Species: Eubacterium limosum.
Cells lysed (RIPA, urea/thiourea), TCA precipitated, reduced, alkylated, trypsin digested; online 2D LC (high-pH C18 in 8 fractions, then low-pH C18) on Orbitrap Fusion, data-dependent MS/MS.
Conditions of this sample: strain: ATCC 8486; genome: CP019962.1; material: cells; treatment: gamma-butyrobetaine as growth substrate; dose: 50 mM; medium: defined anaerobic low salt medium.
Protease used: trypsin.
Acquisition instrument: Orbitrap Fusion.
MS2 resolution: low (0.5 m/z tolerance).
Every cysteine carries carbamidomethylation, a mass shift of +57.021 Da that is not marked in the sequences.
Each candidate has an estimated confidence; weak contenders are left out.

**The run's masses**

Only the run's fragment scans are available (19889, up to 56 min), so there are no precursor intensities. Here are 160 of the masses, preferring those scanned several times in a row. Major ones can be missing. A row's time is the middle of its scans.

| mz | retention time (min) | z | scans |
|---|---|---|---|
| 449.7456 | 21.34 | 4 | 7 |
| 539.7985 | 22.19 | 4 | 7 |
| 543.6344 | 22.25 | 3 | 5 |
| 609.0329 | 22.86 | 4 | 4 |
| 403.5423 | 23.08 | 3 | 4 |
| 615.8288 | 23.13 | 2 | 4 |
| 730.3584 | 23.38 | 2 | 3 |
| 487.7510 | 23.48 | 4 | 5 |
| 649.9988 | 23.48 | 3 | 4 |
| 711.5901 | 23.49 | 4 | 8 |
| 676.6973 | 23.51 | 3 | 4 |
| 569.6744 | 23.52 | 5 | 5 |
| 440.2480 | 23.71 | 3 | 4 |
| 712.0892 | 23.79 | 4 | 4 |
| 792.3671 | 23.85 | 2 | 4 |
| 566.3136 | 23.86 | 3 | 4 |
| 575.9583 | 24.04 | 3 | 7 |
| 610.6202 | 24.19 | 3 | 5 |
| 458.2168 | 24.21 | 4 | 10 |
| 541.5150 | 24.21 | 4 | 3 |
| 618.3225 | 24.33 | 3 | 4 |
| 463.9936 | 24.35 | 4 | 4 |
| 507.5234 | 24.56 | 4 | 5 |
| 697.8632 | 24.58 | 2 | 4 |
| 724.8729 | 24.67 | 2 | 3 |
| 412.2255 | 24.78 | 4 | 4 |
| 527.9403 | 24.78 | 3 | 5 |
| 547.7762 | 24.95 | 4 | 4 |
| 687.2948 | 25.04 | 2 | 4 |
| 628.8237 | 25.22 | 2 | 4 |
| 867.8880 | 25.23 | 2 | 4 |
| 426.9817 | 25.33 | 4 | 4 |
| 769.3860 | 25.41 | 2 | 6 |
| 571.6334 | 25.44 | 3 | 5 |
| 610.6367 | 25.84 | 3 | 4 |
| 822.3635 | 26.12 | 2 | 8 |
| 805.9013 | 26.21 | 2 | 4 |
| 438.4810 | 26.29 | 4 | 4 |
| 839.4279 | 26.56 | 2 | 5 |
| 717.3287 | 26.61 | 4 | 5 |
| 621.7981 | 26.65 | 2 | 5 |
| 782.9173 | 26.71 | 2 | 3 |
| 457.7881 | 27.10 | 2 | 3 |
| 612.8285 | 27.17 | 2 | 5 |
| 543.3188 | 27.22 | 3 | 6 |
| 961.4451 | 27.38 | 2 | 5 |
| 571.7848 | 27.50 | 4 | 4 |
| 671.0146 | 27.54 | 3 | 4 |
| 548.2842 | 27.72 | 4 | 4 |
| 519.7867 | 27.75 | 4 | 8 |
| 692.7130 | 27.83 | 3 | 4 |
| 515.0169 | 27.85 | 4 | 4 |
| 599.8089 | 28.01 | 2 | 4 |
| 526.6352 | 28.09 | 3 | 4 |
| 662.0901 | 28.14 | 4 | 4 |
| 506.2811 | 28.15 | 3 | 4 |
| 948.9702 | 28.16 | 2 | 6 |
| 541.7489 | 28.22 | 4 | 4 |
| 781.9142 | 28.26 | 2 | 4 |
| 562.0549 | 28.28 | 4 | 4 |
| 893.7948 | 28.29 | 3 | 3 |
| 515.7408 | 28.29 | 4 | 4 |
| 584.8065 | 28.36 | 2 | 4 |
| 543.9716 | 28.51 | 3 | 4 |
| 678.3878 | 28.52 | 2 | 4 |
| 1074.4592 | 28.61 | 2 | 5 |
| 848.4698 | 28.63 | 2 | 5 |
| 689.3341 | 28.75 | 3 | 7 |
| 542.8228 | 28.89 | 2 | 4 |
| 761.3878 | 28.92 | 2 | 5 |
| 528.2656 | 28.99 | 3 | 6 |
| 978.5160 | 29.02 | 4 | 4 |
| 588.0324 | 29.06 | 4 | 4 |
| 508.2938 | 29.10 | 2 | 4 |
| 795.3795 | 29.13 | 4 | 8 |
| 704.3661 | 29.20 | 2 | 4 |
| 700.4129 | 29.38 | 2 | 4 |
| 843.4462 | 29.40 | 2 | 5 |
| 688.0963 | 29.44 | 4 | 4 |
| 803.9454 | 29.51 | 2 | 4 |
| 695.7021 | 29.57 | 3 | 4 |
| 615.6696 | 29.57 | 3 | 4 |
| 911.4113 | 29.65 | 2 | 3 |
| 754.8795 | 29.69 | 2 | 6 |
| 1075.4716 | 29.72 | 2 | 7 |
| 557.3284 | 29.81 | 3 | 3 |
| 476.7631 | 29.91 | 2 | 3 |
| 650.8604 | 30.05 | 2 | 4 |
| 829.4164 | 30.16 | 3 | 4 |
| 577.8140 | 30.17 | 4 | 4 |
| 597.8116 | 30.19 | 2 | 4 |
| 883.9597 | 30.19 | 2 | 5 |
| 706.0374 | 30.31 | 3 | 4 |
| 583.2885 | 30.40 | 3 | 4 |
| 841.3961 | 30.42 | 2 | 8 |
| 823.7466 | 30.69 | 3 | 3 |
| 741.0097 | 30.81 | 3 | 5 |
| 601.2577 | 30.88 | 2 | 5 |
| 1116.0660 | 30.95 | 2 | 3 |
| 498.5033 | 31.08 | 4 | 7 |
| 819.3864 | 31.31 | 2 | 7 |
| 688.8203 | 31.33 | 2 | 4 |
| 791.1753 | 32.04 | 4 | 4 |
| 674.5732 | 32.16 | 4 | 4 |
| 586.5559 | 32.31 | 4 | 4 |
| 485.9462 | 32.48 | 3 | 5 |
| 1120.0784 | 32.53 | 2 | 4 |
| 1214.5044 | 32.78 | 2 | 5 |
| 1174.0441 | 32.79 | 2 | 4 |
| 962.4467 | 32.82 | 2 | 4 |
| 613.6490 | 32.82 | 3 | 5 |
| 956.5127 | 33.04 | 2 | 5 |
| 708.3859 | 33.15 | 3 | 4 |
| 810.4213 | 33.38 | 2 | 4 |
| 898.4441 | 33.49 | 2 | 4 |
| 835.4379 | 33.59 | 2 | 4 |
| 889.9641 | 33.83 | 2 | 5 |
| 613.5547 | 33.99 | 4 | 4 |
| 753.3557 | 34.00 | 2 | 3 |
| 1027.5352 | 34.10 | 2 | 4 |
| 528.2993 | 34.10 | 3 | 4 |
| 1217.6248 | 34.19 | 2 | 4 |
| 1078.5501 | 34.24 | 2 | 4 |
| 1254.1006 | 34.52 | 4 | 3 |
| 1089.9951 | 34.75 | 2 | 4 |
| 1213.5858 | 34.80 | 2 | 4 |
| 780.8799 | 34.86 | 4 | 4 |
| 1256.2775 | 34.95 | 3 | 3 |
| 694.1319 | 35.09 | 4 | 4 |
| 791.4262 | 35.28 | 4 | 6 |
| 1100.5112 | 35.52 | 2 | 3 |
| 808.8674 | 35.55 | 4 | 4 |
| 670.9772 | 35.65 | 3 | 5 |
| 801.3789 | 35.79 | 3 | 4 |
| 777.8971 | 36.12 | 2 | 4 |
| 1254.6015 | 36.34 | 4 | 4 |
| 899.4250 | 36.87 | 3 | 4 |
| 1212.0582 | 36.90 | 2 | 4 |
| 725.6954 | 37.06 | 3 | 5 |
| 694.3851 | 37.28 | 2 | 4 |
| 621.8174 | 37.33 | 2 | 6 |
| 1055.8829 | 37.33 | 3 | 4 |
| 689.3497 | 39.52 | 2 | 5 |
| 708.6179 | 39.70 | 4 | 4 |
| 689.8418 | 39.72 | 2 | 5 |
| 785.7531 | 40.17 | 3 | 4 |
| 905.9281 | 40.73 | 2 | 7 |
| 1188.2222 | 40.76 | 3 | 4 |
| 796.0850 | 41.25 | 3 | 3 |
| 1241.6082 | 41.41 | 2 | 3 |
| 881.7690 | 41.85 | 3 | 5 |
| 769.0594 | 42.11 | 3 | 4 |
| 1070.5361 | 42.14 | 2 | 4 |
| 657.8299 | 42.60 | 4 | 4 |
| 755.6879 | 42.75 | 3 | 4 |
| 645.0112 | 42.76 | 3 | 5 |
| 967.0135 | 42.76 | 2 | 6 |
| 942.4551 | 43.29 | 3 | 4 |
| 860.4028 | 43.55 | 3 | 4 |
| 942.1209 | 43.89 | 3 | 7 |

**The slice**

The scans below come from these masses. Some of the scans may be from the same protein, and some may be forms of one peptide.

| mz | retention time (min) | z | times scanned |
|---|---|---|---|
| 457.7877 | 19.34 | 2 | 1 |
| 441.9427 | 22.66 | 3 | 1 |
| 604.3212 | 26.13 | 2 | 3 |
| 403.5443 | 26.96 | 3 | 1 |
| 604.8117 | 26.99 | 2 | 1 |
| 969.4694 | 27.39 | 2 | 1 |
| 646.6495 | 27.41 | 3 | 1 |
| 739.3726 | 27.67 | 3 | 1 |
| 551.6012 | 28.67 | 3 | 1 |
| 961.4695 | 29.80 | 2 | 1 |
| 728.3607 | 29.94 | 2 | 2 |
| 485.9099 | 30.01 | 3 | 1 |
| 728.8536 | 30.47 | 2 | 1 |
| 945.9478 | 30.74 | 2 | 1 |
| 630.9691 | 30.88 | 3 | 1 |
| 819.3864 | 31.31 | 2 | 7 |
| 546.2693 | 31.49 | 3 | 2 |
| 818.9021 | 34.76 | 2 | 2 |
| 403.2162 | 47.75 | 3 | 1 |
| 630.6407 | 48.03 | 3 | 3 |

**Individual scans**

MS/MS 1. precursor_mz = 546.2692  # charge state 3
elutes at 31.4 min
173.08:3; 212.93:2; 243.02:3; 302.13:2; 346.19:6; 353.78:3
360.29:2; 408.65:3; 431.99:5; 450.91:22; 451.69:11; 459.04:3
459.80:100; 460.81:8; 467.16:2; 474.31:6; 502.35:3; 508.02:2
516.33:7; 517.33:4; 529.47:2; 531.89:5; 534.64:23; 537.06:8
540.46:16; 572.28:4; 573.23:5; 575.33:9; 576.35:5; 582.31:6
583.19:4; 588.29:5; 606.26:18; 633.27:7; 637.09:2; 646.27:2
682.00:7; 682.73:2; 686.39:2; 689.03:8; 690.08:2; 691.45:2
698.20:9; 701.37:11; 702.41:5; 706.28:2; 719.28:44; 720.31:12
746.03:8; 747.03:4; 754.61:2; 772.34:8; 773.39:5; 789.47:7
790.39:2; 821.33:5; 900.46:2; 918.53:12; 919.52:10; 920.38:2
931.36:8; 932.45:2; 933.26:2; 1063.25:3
Best candidate: IESFELPDMTQAQK [0.99]
Source protein: Trimethylamine methyltransferase (B2M23_02255, A0AAC9QRJ9)
Annotation: {"243.02": "b2", "346.19": "y3", "353.78": "y6^2", "408.65": "b7^2", "450.91": "y8-18^2", "459.80": "y8^2", "474.31": "y4", "516.33": "y9^2", "531.89": "b9^2", "540.46": "prec-18^3", "575.33": "y5", "582.31": "b10^2", "588.29": "b5-18", "606.26": "b5", "682.00": "b12^2", "689.03": "y12-18^2", "698.20": "y12^2", "701.37": "b6-18", "702.41": "b6-18 13C", "706.28": "y6", "719.28": "b6", "720.31": "b6 13C", "746.03": "b13^2", "821.33": "y7", "918.53": "y8", "931.36": "b8", "932.45": "b8 13C"}

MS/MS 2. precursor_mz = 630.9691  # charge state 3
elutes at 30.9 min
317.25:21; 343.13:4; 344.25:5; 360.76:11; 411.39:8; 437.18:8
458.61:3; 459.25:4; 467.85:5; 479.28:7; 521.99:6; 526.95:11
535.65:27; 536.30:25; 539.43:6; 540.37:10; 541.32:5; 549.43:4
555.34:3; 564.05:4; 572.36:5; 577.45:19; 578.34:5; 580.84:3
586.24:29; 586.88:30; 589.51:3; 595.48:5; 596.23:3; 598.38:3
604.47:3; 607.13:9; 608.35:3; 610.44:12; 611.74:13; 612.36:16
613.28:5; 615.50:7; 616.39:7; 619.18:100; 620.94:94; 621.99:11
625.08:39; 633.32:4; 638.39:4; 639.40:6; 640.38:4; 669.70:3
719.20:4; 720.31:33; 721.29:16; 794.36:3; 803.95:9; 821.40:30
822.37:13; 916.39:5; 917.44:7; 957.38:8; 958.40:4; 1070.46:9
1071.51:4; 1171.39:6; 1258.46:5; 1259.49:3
Best candidate: DYREETYLTSPVFN[Deamidated]R [0.95]
Source protein: Trimethylamine methyltransferase (B2M23_02255, A0AAC9QRJ9)
Annotation: {"317.25": "y5^2", "360.76": "y6^2", "411.39": "y7^2", "437.18": "y3", "467.85": "y8^2", "479.28": "b7^2", "526.95": "b8-18^2", "535.65": "b8^2", "536.30": "y4", "540.37": "y9-18^2", "549.43": "y9^2", "577.45": "b9-18^2", "586.24": "b9^2", "620.94": "b10-18^2", "625.08": "prec-18^3", "633.32": "y5", "720.31": "y6", "721.29": "y6 13C", "794.36": "b6", "821.40": "y7", "822.37": "y7 13C", "917.44": "y8-17", "957.38": "b7", "958.40": "b7 13C", "1070.46": "b8", "1071.51": "b8 13C", "1258.46": "b10", "1259.49": "b10 13C"}

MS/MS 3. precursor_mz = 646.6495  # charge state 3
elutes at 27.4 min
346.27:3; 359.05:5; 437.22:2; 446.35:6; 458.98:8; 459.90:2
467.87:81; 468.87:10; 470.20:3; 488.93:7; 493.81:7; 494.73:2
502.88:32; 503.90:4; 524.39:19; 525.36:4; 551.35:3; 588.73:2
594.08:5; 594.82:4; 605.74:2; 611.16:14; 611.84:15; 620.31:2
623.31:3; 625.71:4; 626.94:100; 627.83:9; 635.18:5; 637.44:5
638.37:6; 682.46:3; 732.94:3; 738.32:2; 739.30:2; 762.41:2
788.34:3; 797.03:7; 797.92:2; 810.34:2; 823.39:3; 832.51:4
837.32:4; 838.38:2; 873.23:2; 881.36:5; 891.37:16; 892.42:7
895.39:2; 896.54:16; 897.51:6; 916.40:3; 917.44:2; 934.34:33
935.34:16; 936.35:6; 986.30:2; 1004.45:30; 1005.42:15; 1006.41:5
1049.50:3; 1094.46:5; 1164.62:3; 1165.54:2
Against scan 1, the neutral mass is about 301.14 Da heavier. Recurring here: scan 1's y3. Moved by the same mass, divided by the ion's charge: scan 1's b9^2 to 682.46 (b11^2 here), b10^2 to 732.94 (b12^2 here), b12^2 to 832.51 (b14^2 here), b13^2 to 896.54 (b15^2 here).
Best candidate: ERIESFELPDM[Oxidation]TQAQK [0.99]
Source protein: Trimethylamine methyltransferase (B2M23_02255, A0AAC9QRJ9)
Annotation: {"346.27": "y3", "458.98": "y8-18^2 or y8-17^2", "467.87": "y8^2", "502.88": "b8^2", "524.39": "y9^2", "551.35": "b9^2", "588.73": "y10^2", "682.46": "b11^2", "732.94": "b12^2", "762.41": "b6", "832.51": "b14^2", "837.32": "y7", "838.38": "y7 13C", "891.37": "b7", "892.42": "b7 13C", "896.54": "b15^2", "934.34": "y8", "935.34": "y8 13C", "1004.45": "b8", "1005.42": "b8 13C"}

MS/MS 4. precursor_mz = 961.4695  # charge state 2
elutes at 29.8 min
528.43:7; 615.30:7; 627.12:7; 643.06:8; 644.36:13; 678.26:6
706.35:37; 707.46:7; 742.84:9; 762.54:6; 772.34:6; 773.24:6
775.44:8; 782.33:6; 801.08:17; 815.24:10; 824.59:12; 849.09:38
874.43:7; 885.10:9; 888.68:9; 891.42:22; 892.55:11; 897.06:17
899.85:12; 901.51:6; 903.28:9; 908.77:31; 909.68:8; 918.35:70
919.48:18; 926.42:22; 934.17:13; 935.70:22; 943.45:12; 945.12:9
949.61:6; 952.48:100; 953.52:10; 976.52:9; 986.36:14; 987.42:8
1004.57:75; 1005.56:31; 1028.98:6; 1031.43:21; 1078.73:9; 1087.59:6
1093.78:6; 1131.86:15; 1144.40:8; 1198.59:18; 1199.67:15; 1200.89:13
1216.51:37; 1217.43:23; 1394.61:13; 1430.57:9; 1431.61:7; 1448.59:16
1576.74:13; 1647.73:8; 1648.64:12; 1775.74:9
Against scan 3, the neutral mass is about 16.00 Da lighter. Shared peaks include that scan's b7 and b8. Shifted by that mass: that scan's y8 to 918.35.
Best candidate: ERIESFELPDMTQAQK [0.99]
Source protein: Trimethylamine methyltransferase (B2M23_02255, A0AAC9QRJ9)
Annotation: {"615.30": "b5", "706.35": "y6", "707.46": "y6 13C", "762.54": "y13^2", "874.43": "b7-17", "891.42": "b7", "892.55": "b7 13C", "897.06": "y15^2", "901.51": "y8-17", "918.35": "y8", "919.48": "y8 13C", "952.48": "prec-18^2", "986.36": "b8-18", "1004.57": "b8", "1005.56": "b8 13C", "1031.43": "y9", "1198.59": "b10-18", "1199.67": "b10-18 13C", "1216.51": "b10", "1217.43": "b10 13C", "1394.61": "y12", "1430.57": "b12-18", "1448.59": "b12", "1576.74": "b13", "1647.73": "b14", "1775.74": "b15"}

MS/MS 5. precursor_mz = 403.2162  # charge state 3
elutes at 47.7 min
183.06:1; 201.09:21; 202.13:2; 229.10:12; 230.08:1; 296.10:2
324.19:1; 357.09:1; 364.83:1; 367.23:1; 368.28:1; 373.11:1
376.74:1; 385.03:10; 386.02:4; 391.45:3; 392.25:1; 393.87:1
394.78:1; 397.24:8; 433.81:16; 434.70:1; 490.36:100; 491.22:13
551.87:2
Best candidate: DLLNEHLPEK [0.90]
Source protein: Trimethylamine methyltransferase (B2M23_02255, A0AAC9QRJ9)
Annotation: {"201.09": "a2", "229.10": "b2", "397.24": "prec-18^3", "433.81": "y7^2", "490.36": "y8^2"}

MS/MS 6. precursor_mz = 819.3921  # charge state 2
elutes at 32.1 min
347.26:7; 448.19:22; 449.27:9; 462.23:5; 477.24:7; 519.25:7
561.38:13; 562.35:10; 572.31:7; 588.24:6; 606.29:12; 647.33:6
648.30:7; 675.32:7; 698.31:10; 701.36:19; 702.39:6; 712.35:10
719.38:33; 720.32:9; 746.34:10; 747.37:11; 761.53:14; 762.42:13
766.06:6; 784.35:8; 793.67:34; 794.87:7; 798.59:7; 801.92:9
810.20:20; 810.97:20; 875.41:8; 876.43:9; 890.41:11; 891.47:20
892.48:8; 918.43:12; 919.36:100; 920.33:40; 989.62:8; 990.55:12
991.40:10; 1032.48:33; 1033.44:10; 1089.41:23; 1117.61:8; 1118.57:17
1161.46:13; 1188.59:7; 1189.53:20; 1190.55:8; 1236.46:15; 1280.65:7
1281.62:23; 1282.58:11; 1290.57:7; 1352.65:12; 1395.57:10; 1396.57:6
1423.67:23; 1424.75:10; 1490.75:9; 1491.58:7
Compared with scan 1, this peptide measures about 0.98 Da heavier. Shared peaks include that scan's b5, b6 and y12^2.
Best candidate: IESFELPDMTQAQ[Deamidated]K [0.75] / IESFELPDMTQ[Deamidated]AQK [0.20]
Source protein: Trimethylamine methyltransferase (B2M23_02255, A0AAC9QRJ9)
Annotation for the first candidate: {"347.26": "y3", "477.24": "b4", "572.31": "y10-18^2", "588.24": "b5-18", "606.29": "b5", "698.31": "y12^2", "701.36": "b6-18", "702.39": "b6-18 13C", "719.38": "b6", "720.32": "b6 13C", "810.20": "prec-18^2", "919.36": "y8", "920.33": "y8 13C", "1032.48": "y9", "1033.44": "y9 13C", "1161.46": "y10", "1290.57": "y11-18", "1395.57": "y12", "1396.57": "y12 13C"}

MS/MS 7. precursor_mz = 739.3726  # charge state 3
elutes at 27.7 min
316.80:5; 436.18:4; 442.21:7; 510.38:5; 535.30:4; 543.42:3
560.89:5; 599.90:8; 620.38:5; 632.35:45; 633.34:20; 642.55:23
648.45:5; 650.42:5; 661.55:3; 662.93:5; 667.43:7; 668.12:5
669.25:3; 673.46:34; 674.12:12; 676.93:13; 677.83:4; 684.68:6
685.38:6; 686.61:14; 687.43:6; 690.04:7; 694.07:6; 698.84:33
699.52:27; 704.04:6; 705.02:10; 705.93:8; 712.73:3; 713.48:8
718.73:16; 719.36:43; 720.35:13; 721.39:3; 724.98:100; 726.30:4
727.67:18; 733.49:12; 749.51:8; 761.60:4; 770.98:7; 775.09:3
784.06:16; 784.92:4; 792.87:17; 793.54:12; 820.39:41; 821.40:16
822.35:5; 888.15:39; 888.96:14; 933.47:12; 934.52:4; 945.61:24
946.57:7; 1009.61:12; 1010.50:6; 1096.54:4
Best candidate: TPKDYREETYLTSPVFNR [0.99]
Source protein: Trimethylamine methyltransferase (B2M23_02255, A0AAC9QRJ9)
Annotation: {"436.18": "y3", "442.21": "b4", "510.38": "b8^2", "535.30": "y4", "560.89": "b9^2", "632.35": "y5", "633.34": "y5 13C", "642.55": "b10^2", "673.46": "y16^3", "698.84": "b11^2", "719.36": "y6", "720.35": "y6 13C", "749.51": "b12^2", "784.06": "b13-18^2", "792.87": "b13^2", "820.39": "y7", "821.40": "y7 13C", "888.15": "y14^2", "933.47": "y8", "934.52": "y8 13C", "945.61": "y15^2", "1009.61": "y16^2", "1096.54": "y9"}

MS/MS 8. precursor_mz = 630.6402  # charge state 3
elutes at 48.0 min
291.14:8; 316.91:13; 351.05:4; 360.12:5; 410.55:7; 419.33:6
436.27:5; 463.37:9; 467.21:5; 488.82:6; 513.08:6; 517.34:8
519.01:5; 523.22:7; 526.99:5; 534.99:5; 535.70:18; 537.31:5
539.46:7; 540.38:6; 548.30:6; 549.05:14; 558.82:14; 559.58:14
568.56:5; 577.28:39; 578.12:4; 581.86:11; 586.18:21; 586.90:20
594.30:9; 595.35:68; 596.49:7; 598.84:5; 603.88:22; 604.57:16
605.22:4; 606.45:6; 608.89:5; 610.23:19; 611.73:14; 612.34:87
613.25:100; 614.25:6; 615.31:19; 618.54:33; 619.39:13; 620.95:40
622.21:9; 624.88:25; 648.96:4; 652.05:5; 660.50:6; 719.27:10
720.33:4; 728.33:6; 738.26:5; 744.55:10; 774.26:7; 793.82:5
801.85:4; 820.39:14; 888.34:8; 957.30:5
Against scan 2, this peptide measures about 0.99 Da lighter. Shared peaks include that scan's b7, b8^2, b9^2, y5^2 and y9^2.
Best candidate: DYREETYLTSPVFNR [0.99]
Source protein: Trimethylamine methyltransferase (B2M23_02255, A0AAC9QRJ9)
Annotation: {"316.91": "y5^2", "436.27": "y3", "467.21": "y8^2", "535.70": "b8^2", "549.05": "y9^2", "577.28": "b9-18^2", "586.18": "b9^2", "615.31": "y5-17", "620.95": "b10-18^2", "624.88": "prec-18^3", "719.27": "y6", "720.33": "y6 13C", "820.39": "y7", "957.30": "b7"}

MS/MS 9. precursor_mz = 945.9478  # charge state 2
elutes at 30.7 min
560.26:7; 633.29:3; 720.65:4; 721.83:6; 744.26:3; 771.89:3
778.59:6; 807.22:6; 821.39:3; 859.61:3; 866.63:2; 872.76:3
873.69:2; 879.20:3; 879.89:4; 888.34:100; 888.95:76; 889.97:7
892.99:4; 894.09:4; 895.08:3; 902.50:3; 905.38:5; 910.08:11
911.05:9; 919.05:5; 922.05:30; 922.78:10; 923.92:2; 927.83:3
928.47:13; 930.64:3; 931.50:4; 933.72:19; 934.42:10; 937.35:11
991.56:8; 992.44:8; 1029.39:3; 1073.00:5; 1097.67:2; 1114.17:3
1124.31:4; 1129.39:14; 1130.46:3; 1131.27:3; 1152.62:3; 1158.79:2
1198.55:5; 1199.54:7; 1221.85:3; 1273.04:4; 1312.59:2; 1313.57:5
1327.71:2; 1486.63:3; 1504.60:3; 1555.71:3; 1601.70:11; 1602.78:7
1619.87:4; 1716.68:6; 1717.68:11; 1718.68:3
Best candidate: DYREETYLTSPVFN[Deamidated]R [0.95]
Source protein: Trimethylamine methyltransferase (B2M23_02255, A0AAC9QRJ9)
Annotation: {"633.29": "y5", "821.39": "y7", "888.34": "y14^2", "934.42": "y8", "1097.67": "y9", "1198.55": "y10", "1601.70": "b13", "1602.78": "b13 13C", "1716.68": "b14"}

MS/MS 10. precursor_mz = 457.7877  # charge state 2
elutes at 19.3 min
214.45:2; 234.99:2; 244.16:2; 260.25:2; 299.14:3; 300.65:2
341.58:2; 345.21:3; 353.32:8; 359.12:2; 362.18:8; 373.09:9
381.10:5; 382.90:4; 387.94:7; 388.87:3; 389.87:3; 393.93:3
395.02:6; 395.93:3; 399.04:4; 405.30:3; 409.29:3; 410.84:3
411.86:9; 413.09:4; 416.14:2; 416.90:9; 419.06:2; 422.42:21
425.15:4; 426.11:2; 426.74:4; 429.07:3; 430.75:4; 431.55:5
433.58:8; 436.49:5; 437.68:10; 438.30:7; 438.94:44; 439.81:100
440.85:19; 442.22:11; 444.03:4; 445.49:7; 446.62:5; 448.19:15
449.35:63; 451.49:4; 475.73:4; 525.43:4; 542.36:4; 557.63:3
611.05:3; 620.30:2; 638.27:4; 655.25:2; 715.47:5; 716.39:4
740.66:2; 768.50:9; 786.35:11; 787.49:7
Best candidate: KANVELIK [0.95]
Source protein: Trimethylamine methyltransferase (B2M23_02255, A0AAC9QRJ9)
Annotation: {"260.25": "y2", "373.09": "y3", "542.36": "b5", "638.27": "b6-17", "655.25": "b6", "715.47": "y6", "768.50": "b7", "786.35": "y7", "787.49": "y7 13C"}

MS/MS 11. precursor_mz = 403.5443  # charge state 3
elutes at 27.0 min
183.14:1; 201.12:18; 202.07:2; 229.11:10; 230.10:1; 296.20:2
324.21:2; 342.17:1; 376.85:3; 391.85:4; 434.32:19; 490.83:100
Best candidate: DLLN[Deamidated]EHLPEK [0.80]
Source protein: Trimethylamine methyltransferase (B2M23_02255, A0AAC9QRJ9), if the peptide is right
Annotation: {"201.12": "a2", "229.11": "b2", "376.85": "y6^2", "434.32": "y7^2", "490.83": "y8^2"}

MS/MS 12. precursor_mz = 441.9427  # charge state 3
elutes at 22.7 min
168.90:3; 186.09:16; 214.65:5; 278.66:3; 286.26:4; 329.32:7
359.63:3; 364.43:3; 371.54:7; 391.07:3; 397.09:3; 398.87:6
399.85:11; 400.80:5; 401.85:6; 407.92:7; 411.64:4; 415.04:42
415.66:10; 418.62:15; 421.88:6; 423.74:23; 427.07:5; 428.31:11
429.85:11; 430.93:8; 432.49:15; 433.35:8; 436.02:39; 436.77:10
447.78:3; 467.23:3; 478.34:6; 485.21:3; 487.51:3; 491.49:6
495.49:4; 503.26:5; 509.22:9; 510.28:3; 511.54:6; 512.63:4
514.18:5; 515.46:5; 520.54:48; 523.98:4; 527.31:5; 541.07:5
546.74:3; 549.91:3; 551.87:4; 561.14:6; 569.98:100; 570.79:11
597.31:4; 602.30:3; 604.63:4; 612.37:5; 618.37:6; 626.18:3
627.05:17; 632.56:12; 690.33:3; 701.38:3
Best candidate: ANVELIKKVGPR [0.99]
Source protein: Trimethylamine methyltransferase (B2M23_02255, A0AAC9QRJ9)
Annotation: {"186.09": "b2", "329.32": "y3", "418.62": "y11^3", "428.31": "y4", "436.02": "prec-18^3", "509.22": "b5-18", "520.54": "y9^2", "527.31": "b5", "569.98": "y10^2", "627.05": "y11^2"}

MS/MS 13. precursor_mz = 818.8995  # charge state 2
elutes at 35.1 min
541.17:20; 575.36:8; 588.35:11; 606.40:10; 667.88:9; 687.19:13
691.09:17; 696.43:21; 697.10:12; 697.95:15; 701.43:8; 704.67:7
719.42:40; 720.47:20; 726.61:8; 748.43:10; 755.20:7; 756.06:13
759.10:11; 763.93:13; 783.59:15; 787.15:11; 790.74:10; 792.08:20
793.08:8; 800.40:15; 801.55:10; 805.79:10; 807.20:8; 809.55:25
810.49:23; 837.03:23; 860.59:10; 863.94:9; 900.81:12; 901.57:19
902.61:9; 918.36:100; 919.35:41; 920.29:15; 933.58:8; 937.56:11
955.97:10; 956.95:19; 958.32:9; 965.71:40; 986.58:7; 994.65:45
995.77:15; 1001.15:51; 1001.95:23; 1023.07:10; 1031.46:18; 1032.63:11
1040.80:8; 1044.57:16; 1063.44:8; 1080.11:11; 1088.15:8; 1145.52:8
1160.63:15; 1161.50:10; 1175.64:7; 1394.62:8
The same neutral mass as scan 1, at another charge, but 4 min later. Shared peaks include scan 1's b5, b6, y5, y8 and y12^2.
Best candidate: IESFELPDMTQAQK [0.90]
Source protein: Trimethylamine methyltransferase (B2M23_02255, A0AAC9QRJ9)
Annotation: {"575.36": "y5", "588.35": "b5-18", "606.40": "b5", "697.95": "y12^2", "701.43": "b6-18", "719.42": "b6", "720.47": "b6 13C", "918.36": "y8", "919.35": "y8 13C", "1031.46": "y9", "1032.63": "y9 13C", "1044.57": "b9-18", "1145.52": "b10-18", "1160.63": "y10", "1161.50": "y10 13C", "1394.62": "y12"}

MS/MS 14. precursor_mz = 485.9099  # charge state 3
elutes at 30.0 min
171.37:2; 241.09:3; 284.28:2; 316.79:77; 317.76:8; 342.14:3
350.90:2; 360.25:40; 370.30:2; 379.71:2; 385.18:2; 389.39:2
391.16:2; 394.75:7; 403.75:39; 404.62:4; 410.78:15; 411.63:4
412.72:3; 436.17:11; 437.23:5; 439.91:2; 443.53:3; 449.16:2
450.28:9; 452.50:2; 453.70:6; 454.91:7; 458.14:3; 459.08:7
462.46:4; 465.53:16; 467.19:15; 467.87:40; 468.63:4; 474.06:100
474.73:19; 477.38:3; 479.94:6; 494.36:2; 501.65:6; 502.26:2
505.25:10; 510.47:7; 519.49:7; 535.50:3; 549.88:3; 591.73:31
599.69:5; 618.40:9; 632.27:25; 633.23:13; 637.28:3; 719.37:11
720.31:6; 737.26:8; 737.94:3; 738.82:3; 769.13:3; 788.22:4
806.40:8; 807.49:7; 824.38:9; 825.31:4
Relative to scan 8, this peptide measures about 434.19 Da lighter. The peaks in common include that scan's y3, y5^2, y6 and y8^2.
Best candidate: EETYLTSPVFNR [0.99]
Source protein: Trimethylamine methyltransferase (B2M23_02255, A0AAC9QRJ9)
Annotation: {"241.09": "b2-18", "316.79": "y5^2", "342.14": "b3-18", "403.75": "b7-18^2", "410.78": "y7^2", "436.17": "y3", "467.19": "y8^2", "505.25": "b4-18", "632.27": "y5", "633.23": "y5 13C", "719.37": "y6", "720.31": "y6 13C", "737.26": "b6", "824.38": "b7", "825.31": "b7 13C"}

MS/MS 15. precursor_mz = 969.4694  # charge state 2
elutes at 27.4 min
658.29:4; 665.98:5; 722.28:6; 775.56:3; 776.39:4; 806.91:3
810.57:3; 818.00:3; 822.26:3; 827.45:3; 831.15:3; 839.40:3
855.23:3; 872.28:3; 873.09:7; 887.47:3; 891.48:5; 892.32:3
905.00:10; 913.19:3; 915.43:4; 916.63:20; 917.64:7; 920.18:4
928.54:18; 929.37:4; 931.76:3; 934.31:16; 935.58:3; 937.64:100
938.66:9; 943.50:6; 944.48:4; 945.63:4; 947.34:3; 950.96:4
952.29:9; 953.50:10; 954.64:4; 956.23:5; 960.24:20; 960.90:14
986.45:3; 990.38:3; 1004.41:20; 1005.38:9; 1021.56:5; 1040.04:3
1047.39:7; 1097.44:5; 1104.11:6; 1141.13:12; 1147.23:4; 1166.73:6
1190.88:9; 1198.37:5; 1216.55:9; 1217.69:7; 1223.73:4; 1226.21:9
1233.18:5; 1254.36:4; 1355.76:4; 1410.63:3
The same neutral mass as scan 3, in a different charge state and at about the same time. Shared peaks include scan 3's b7, b8 and y8.
Best candidate: ERIESFELPDM[Oxidation]TQAQK [0.90]
Source protein: Trimethylamine methyltransferase (B2M23_02255, A0AAC9QRJ9)
Annotation: {"722.28": "y6", "891.48": "b7", "905.00": "y15^2", "934.31": "y8", "960.24": "prec-18^2", "986.45": "b8-18", "1004.41": "b8", "1005.38": "b8 13C", "1047.39": "y9", "1216.55": "b10", "1217.69": "b10 13C", "1410.63": "y12"}

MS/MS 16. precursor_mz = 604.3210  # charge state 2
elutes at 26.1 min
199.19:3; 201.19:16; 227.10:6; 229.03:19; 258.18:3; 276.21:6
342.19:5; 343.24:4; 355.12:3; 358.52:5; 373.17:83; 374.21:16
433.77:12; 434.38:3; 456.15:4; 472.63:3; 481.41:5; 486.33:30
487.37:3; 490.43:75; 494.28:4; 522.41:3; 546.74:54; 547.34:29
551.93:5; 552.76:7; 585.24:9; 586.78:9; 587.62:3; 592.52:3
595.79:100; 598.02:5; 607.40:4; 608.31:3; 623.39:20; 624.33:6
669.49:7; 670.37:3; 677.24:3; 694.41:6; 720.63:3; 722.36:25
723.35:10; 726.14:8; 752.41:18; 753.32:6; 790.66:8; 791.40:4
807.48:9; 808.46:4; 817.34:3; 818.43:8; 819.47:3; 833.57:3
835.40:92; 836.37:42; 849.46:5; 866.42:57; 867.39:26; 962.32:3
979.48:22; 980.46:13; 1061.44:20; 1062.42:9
The same neutral mass as scan 5, at another charge, but 22 min earlier. The peaks in common include that scan's b2, y7^2 and y8^2.
Best candidate: DLLNEHLPEK [0.99]
Source protein: Trimethylamine methyltransferase (B2M23_02255, A0AAC9QRJ9)
Annotation: {"201.19": "a2", "229.03": "b2", "258.18": "y2-18", "276.21": "y2", "342.19": "b3", "355.12": "y3-18", "373.17": "y3", "374.21": "y3 13C", "433.77": "y7^2", "456.15": "b4", "486.33": "y4", "487.37": "y4 13C", "490.43": "y8^2", "546.74": "y9^2", "585.24": "b5", "623.39": "y5", "624.33": "y5 13C", "722.36": "b6", "723.35": "b6 13C", "752.41": "y6", "753.32": "y6 13C", "817.34": "b7-18", "818.43": "b7-17", "819.47": "b7-17 13C", "835.40": "b7", "836.37": "b7 13C", "849.46": "y7-17", "866.42": "y7", "867.39": "y7 13C", "979.48": "y8", "980.46": "y8 13C", "1061.44": "b9", "1062.42": "b9 13C"}

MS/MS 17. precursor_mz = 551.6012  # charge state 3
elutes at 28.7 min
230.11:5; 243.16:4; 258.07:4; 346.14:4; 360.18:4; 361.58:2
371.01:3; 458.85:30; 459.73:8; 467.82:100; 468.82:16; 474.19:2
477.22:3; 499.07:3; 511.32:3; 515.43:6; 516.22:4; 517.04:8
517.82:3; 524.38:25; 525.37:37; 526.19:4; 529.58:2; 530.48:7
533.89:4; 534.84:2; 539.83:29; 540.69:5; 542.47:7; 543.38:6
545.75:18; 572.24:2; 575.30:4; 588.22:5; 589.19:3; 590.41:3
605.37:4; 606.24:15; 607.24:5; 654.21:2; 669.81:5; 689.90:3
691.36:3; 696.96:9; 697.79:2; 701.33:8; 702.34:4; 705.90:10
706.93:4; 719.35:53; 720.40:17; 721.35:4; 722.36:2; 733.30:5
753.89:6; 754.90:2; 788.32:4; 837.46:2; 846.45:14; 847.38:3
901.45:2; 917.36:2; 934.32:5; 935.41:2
Relative to scan 1, the neutral mass is about 16.00 Da heavier. The peaks in common include scan 1's b2, b5, b6, y3, y4 and y5. Moved by the same mass, divided by the ion's charge: that scan's b9^2 to 539.83, y7 to 837.46, y8 to 934.32, y8^2 to 467.82, y9^2 to 524.38.
Best candidate: IESFELPDM[Oxidation]TQAQK [0.99]
Source protein: Trimethylamine methyltransferase (B2M23_02255, A0AAC9QRJ9)
Annotation: {"243.16": "b2", "346.14": "y3", "458.85": "y8-18^2", "467.82": "y8^2", "474.19": "y4", "477.22": "b4", "524.38": "y9^2", "539.83": "b9^2", "545.75": "prec-18^3", "575.30": "y5", "606.24": "b5", "607.24": "b5 13C", "696.96": "y12-18^2", "701.33": "b6-18", "702.34": "b6-18 13C", "705.90": "y12^2", "719.35": "b6", "720.40": "b6 13C", "837.46": "y7", "934.32": "y8", "935.41": "y8 13C"}

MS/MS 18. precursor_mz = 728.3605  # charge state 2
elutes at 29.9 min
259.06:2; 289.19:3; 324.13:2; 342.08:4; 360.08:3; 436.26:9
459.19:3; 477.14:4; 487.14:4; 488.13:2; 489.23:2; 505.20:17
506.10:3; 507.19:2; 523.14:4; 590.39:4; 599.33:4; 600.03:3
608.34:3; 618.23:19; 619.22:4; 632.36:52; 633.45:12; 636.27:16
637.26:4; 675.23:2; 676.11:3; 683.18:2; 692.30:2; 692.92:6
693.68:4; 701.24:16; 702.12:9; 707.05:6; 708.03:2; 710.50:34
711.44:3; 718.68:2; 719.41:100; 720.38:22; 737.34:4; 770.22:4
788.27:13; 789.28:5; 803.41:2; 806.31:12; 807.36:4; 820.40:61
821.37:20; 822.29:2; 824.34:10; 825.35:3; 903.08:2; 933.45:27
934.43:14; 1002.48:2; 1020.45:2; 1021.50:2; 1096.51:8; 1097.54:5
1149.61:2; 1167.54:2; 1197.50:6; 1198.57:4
Same neutral mass as scan 14, at another charge and at about the same time. Recurring here: that scan's b6, b7, y3 and y5.
Best candidate: EETYLTSPVFNR [0.99]
Source protein: Trimethylamine methyltransferase (B2M23_02255, A0AAC9QRJ9)
Annotation: {"259.06": "b2", "289.19": "y2", "342.08": "b3-18", "360.08": "b3", "436.26": "y3", "505.20": "b4-18", "506.10": "b4-18 13C", "523.14": "b4", "599.33": "y10^2", "608.34": "a5", "618.23": "b5-18", "632.36": "y5", "633.45": "y5 13C", "636.27": "b5", "637.26": "b5 13C", "737.34": "b6", "803.41": "y7-17", "806.31": "b7-18", "820.40": "y7", "821.37": "y7 13C", "824.34": "b7", "825.35": "b7 13C", "933.45": "y8", "934.43": "y8 13C", "1002.48": "b9-18", "1020.45": "b9", "1021.50": "b9 13C", "1096.51": "y9", "1097.54": "y9 13C", "1167.54": "b10"}

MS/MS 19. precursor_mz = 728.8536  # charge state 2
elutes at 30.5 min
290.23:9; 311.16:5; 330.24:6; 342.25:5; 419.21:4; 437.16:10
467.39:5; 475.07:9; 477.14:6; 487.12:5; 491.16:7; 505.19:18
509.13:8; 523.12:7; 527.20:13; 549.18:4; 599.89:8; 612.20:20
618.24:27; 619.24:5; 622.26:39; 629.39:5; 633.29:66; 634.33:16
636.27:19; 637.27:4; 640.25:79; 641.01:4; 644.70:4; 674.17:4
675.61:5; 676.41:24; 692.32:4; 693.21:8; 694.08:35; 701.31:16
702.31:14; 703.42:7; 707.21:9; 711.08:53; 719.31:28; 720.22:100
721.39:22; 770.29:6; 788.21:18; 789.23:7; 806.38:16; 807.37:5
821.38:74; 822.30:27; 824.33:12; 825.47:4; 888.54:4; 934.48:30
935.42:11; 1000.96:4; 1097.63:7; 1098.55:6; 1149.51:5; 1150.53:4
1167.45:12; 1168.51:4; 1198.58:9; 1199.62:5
Compared with scan 18, the neutral mass is about 0.99 Da heavier. The peaks in common include scan 18's b4, b5, b7 and b10.
Best candidate: EETYLTSPVFN[Deamidated]R [0.99]
Source protein: Trimethylamine methyltransferase (B2M23_02255, A0AAC9QRJ9)
Annotation: {"290.23": "y2", "342.25": "b3-18", "419.21": "y3-18", "437.16": "y3", "505.19": "b4-18", "523.12": "b4", "549.18": "y9^2", "599.89": "y10^2", "618.24": "b5-18", "633.29": "y5", "634.33": "y5 13C", "636.27": "b5", "637.27": "b5 13C", "719.31": "b6-18", "806.38": "b7-18", "807.37": "b7-18 13C", "821.38": "y7", "822.30": "y7 13C", "824.33": "b7", "825.47": "b7 13C", "934.48": "y8", "935.42": "y8 13C", "1097.63": "y9", "1098.55": "y9 13C", "1149.51": "b10-18", "1167.45": "b10", "1168.51": "b10 13C", "1198.58": "y10", "1199.62": "y10 13C"}

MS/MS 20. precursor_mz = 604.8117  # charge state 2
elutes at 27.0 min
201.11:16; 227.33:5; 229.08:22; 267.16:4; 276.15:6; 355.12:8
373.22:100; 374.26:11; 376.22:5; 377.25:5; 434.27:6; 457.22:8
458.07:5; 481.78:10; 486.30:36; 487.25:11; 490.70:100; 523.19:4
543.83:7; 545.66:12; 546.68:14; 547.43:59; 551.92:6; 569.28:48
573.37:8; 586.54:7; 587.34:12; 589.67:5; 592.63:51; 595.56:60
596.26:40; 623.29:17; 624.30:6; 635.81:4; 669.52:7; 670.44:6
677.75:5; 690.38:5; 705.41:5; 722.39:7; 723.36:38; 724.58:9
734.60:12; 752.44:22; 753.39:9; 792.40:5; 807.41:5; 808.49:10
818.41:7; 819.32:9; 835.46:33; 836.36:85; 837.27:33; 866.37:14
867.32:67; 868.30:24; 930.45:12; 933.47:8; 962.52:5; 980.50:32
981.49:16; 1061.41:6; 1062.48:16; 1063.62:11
Against scan 16, the neutral mass is about 0.98 Da heavier. Shared peaks include that scan's b2, y2, y3, y4, y5, y6 and y8^2.
Best candidate: DLLN[Deamidated]EHLPEK [0.99]
Source protein: Trimethylamine methyltransferase (B2M23_02255, A0AAC9QRJ9)
Annotation: {"201.11": "a2", "229.08": "b2", "276.15": "y2", "355.12": "y3-18", "373.22": "y3", "374.26": "y3 13C", "434.27": "y7^2", "457.22": "b4", "481.78": "y8-18^2", "486.30": "y4", "487.25": "y4 13C", "490.70": "y8^2", "547.43": "y9^2", "569.28": "b5-17", "595.56": "prec-18^2", "623.29": "y5", "624.30": "y5 13C", "705.41": "b6-18", "723.36": "b6", "752.44": "y6", "753.39": "y6 13C", "818.41": "b7-18", "819.32": "b7-17", "836.36": "b7", "837.27": "b7 13C", "867.32": "y7", "868.30": "y7 13C", "933.47": "b8", "962.52": "y8-18", "980.50": "y8", "981.49": "y8 13C", "1062.48": "b9", "1063.62": "b9 13C"}

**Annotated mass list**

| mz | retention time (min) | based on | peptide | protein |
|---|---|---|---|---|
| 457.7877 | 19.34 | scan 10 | KANVELIK | Trimethylamine methyltransferase (A0AAC9QRJ9) |
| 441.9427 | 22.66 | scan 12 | ANVELIKKVGPR | Trimethylamine methyltransferase (A0AAC9QRJ9) |
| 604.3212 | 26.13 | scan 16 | DLLNEHLPEK | Trimethylamine methyltransferase (A0AAC9QRJ9) |
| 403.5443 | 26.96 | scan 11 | DLLN[Deamidated]EHLPEK (uncertain) | Trimethylamine methyltransferase (A0AAC9QRJ9), if the peptide is right |
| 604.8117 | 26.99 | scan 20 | DLLN[Deamidated]EHLPEK | Trimethylamine methyltransferase (A0AAC9QRJ9) |
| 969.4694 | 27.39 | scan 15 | ERIESFELPDM[Oxidation]TQAQK | Trimethylamine methyltransferase (A0AAC9QRJ9) |
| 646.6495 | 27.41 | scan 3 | ERIESFELPDM[Oxidation]TQAQK | Trimethylamine methyltransferase (A0AAC9QRJ9) |
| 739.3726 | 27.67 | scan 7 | TPKDYREETYLTSPVFNR | Trimethylamine methyltransferase (A0AAC9QRJ9) |
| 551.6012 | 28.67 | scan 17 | IESFELPDM[Oxidation]TQAQK | Trimethylamine methyltransferase (A0AAC9QRJ9) |
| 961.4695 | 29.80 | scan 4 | ERIESFELPDMTQAQK | Trimethylamine methyltransferase (A0AAC9QRJ9) |
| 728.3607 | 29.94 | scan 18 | EETYLTSPVFNR | Trimethylamine methyltransferase (A0AAC9QRJ9) |
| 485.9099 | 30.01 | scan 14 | EETYLTSPVFNR | Trimethylamine methyltransferase (A0AAC9QRJ9) |
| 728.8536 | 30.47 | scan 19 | EETYLTSPVFN[Deamidated]R | Trimethylamine methyltransferase (A0AAC9QRJ9) |
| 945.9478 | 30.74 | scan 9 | DYREETYLTSPVFN[Deamidated]R | Trimethylamine methyltransferase (A0AAC9QRJ9) |
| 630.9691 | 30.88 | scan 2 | DYREETYLTSPVFN[Deamidated]R | Trimethylamine methyltransferase (A0AAC9QRJ9) |
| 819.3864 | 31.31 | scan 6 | IESFELPDMTQAQ[Deamidated]K (site uncertain) | Trimethylamine methyltransferase (A0AAC9QRJ9) |
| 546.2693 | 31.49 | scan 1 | IESFELPDMTQAQK | Trimethylamine methyltransferase (A0AAC9QRJ9) |
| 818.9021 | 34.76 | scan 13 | IESFELPDMTQAQK | Trimethylamine methyltransferase (A0AAC9QRJ9) |
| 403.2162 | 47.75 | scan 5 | DLLNEHLPEK | Trimethylamine methyltransferase (A0AAC9QRJ9) |
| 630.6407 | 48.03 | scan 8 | DYREETYLTSPVFNR | Trimethylamine methyltransferase (A0AAC9QRJ9) |

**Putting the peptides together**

- Scans 1, 2, 3, 4, 5, 6, 7, 8, 9, 10, 12, 13, 14, 15, 16, 17, 18, 19 and 20: 8 peptides of Trimethylamine methyltransferase (B2M23_02255, A0AAC9QRJ9). These scans cover residues 394-406, 414-431 and 455-480 of its 484 residues. Scan 11 may belong here too.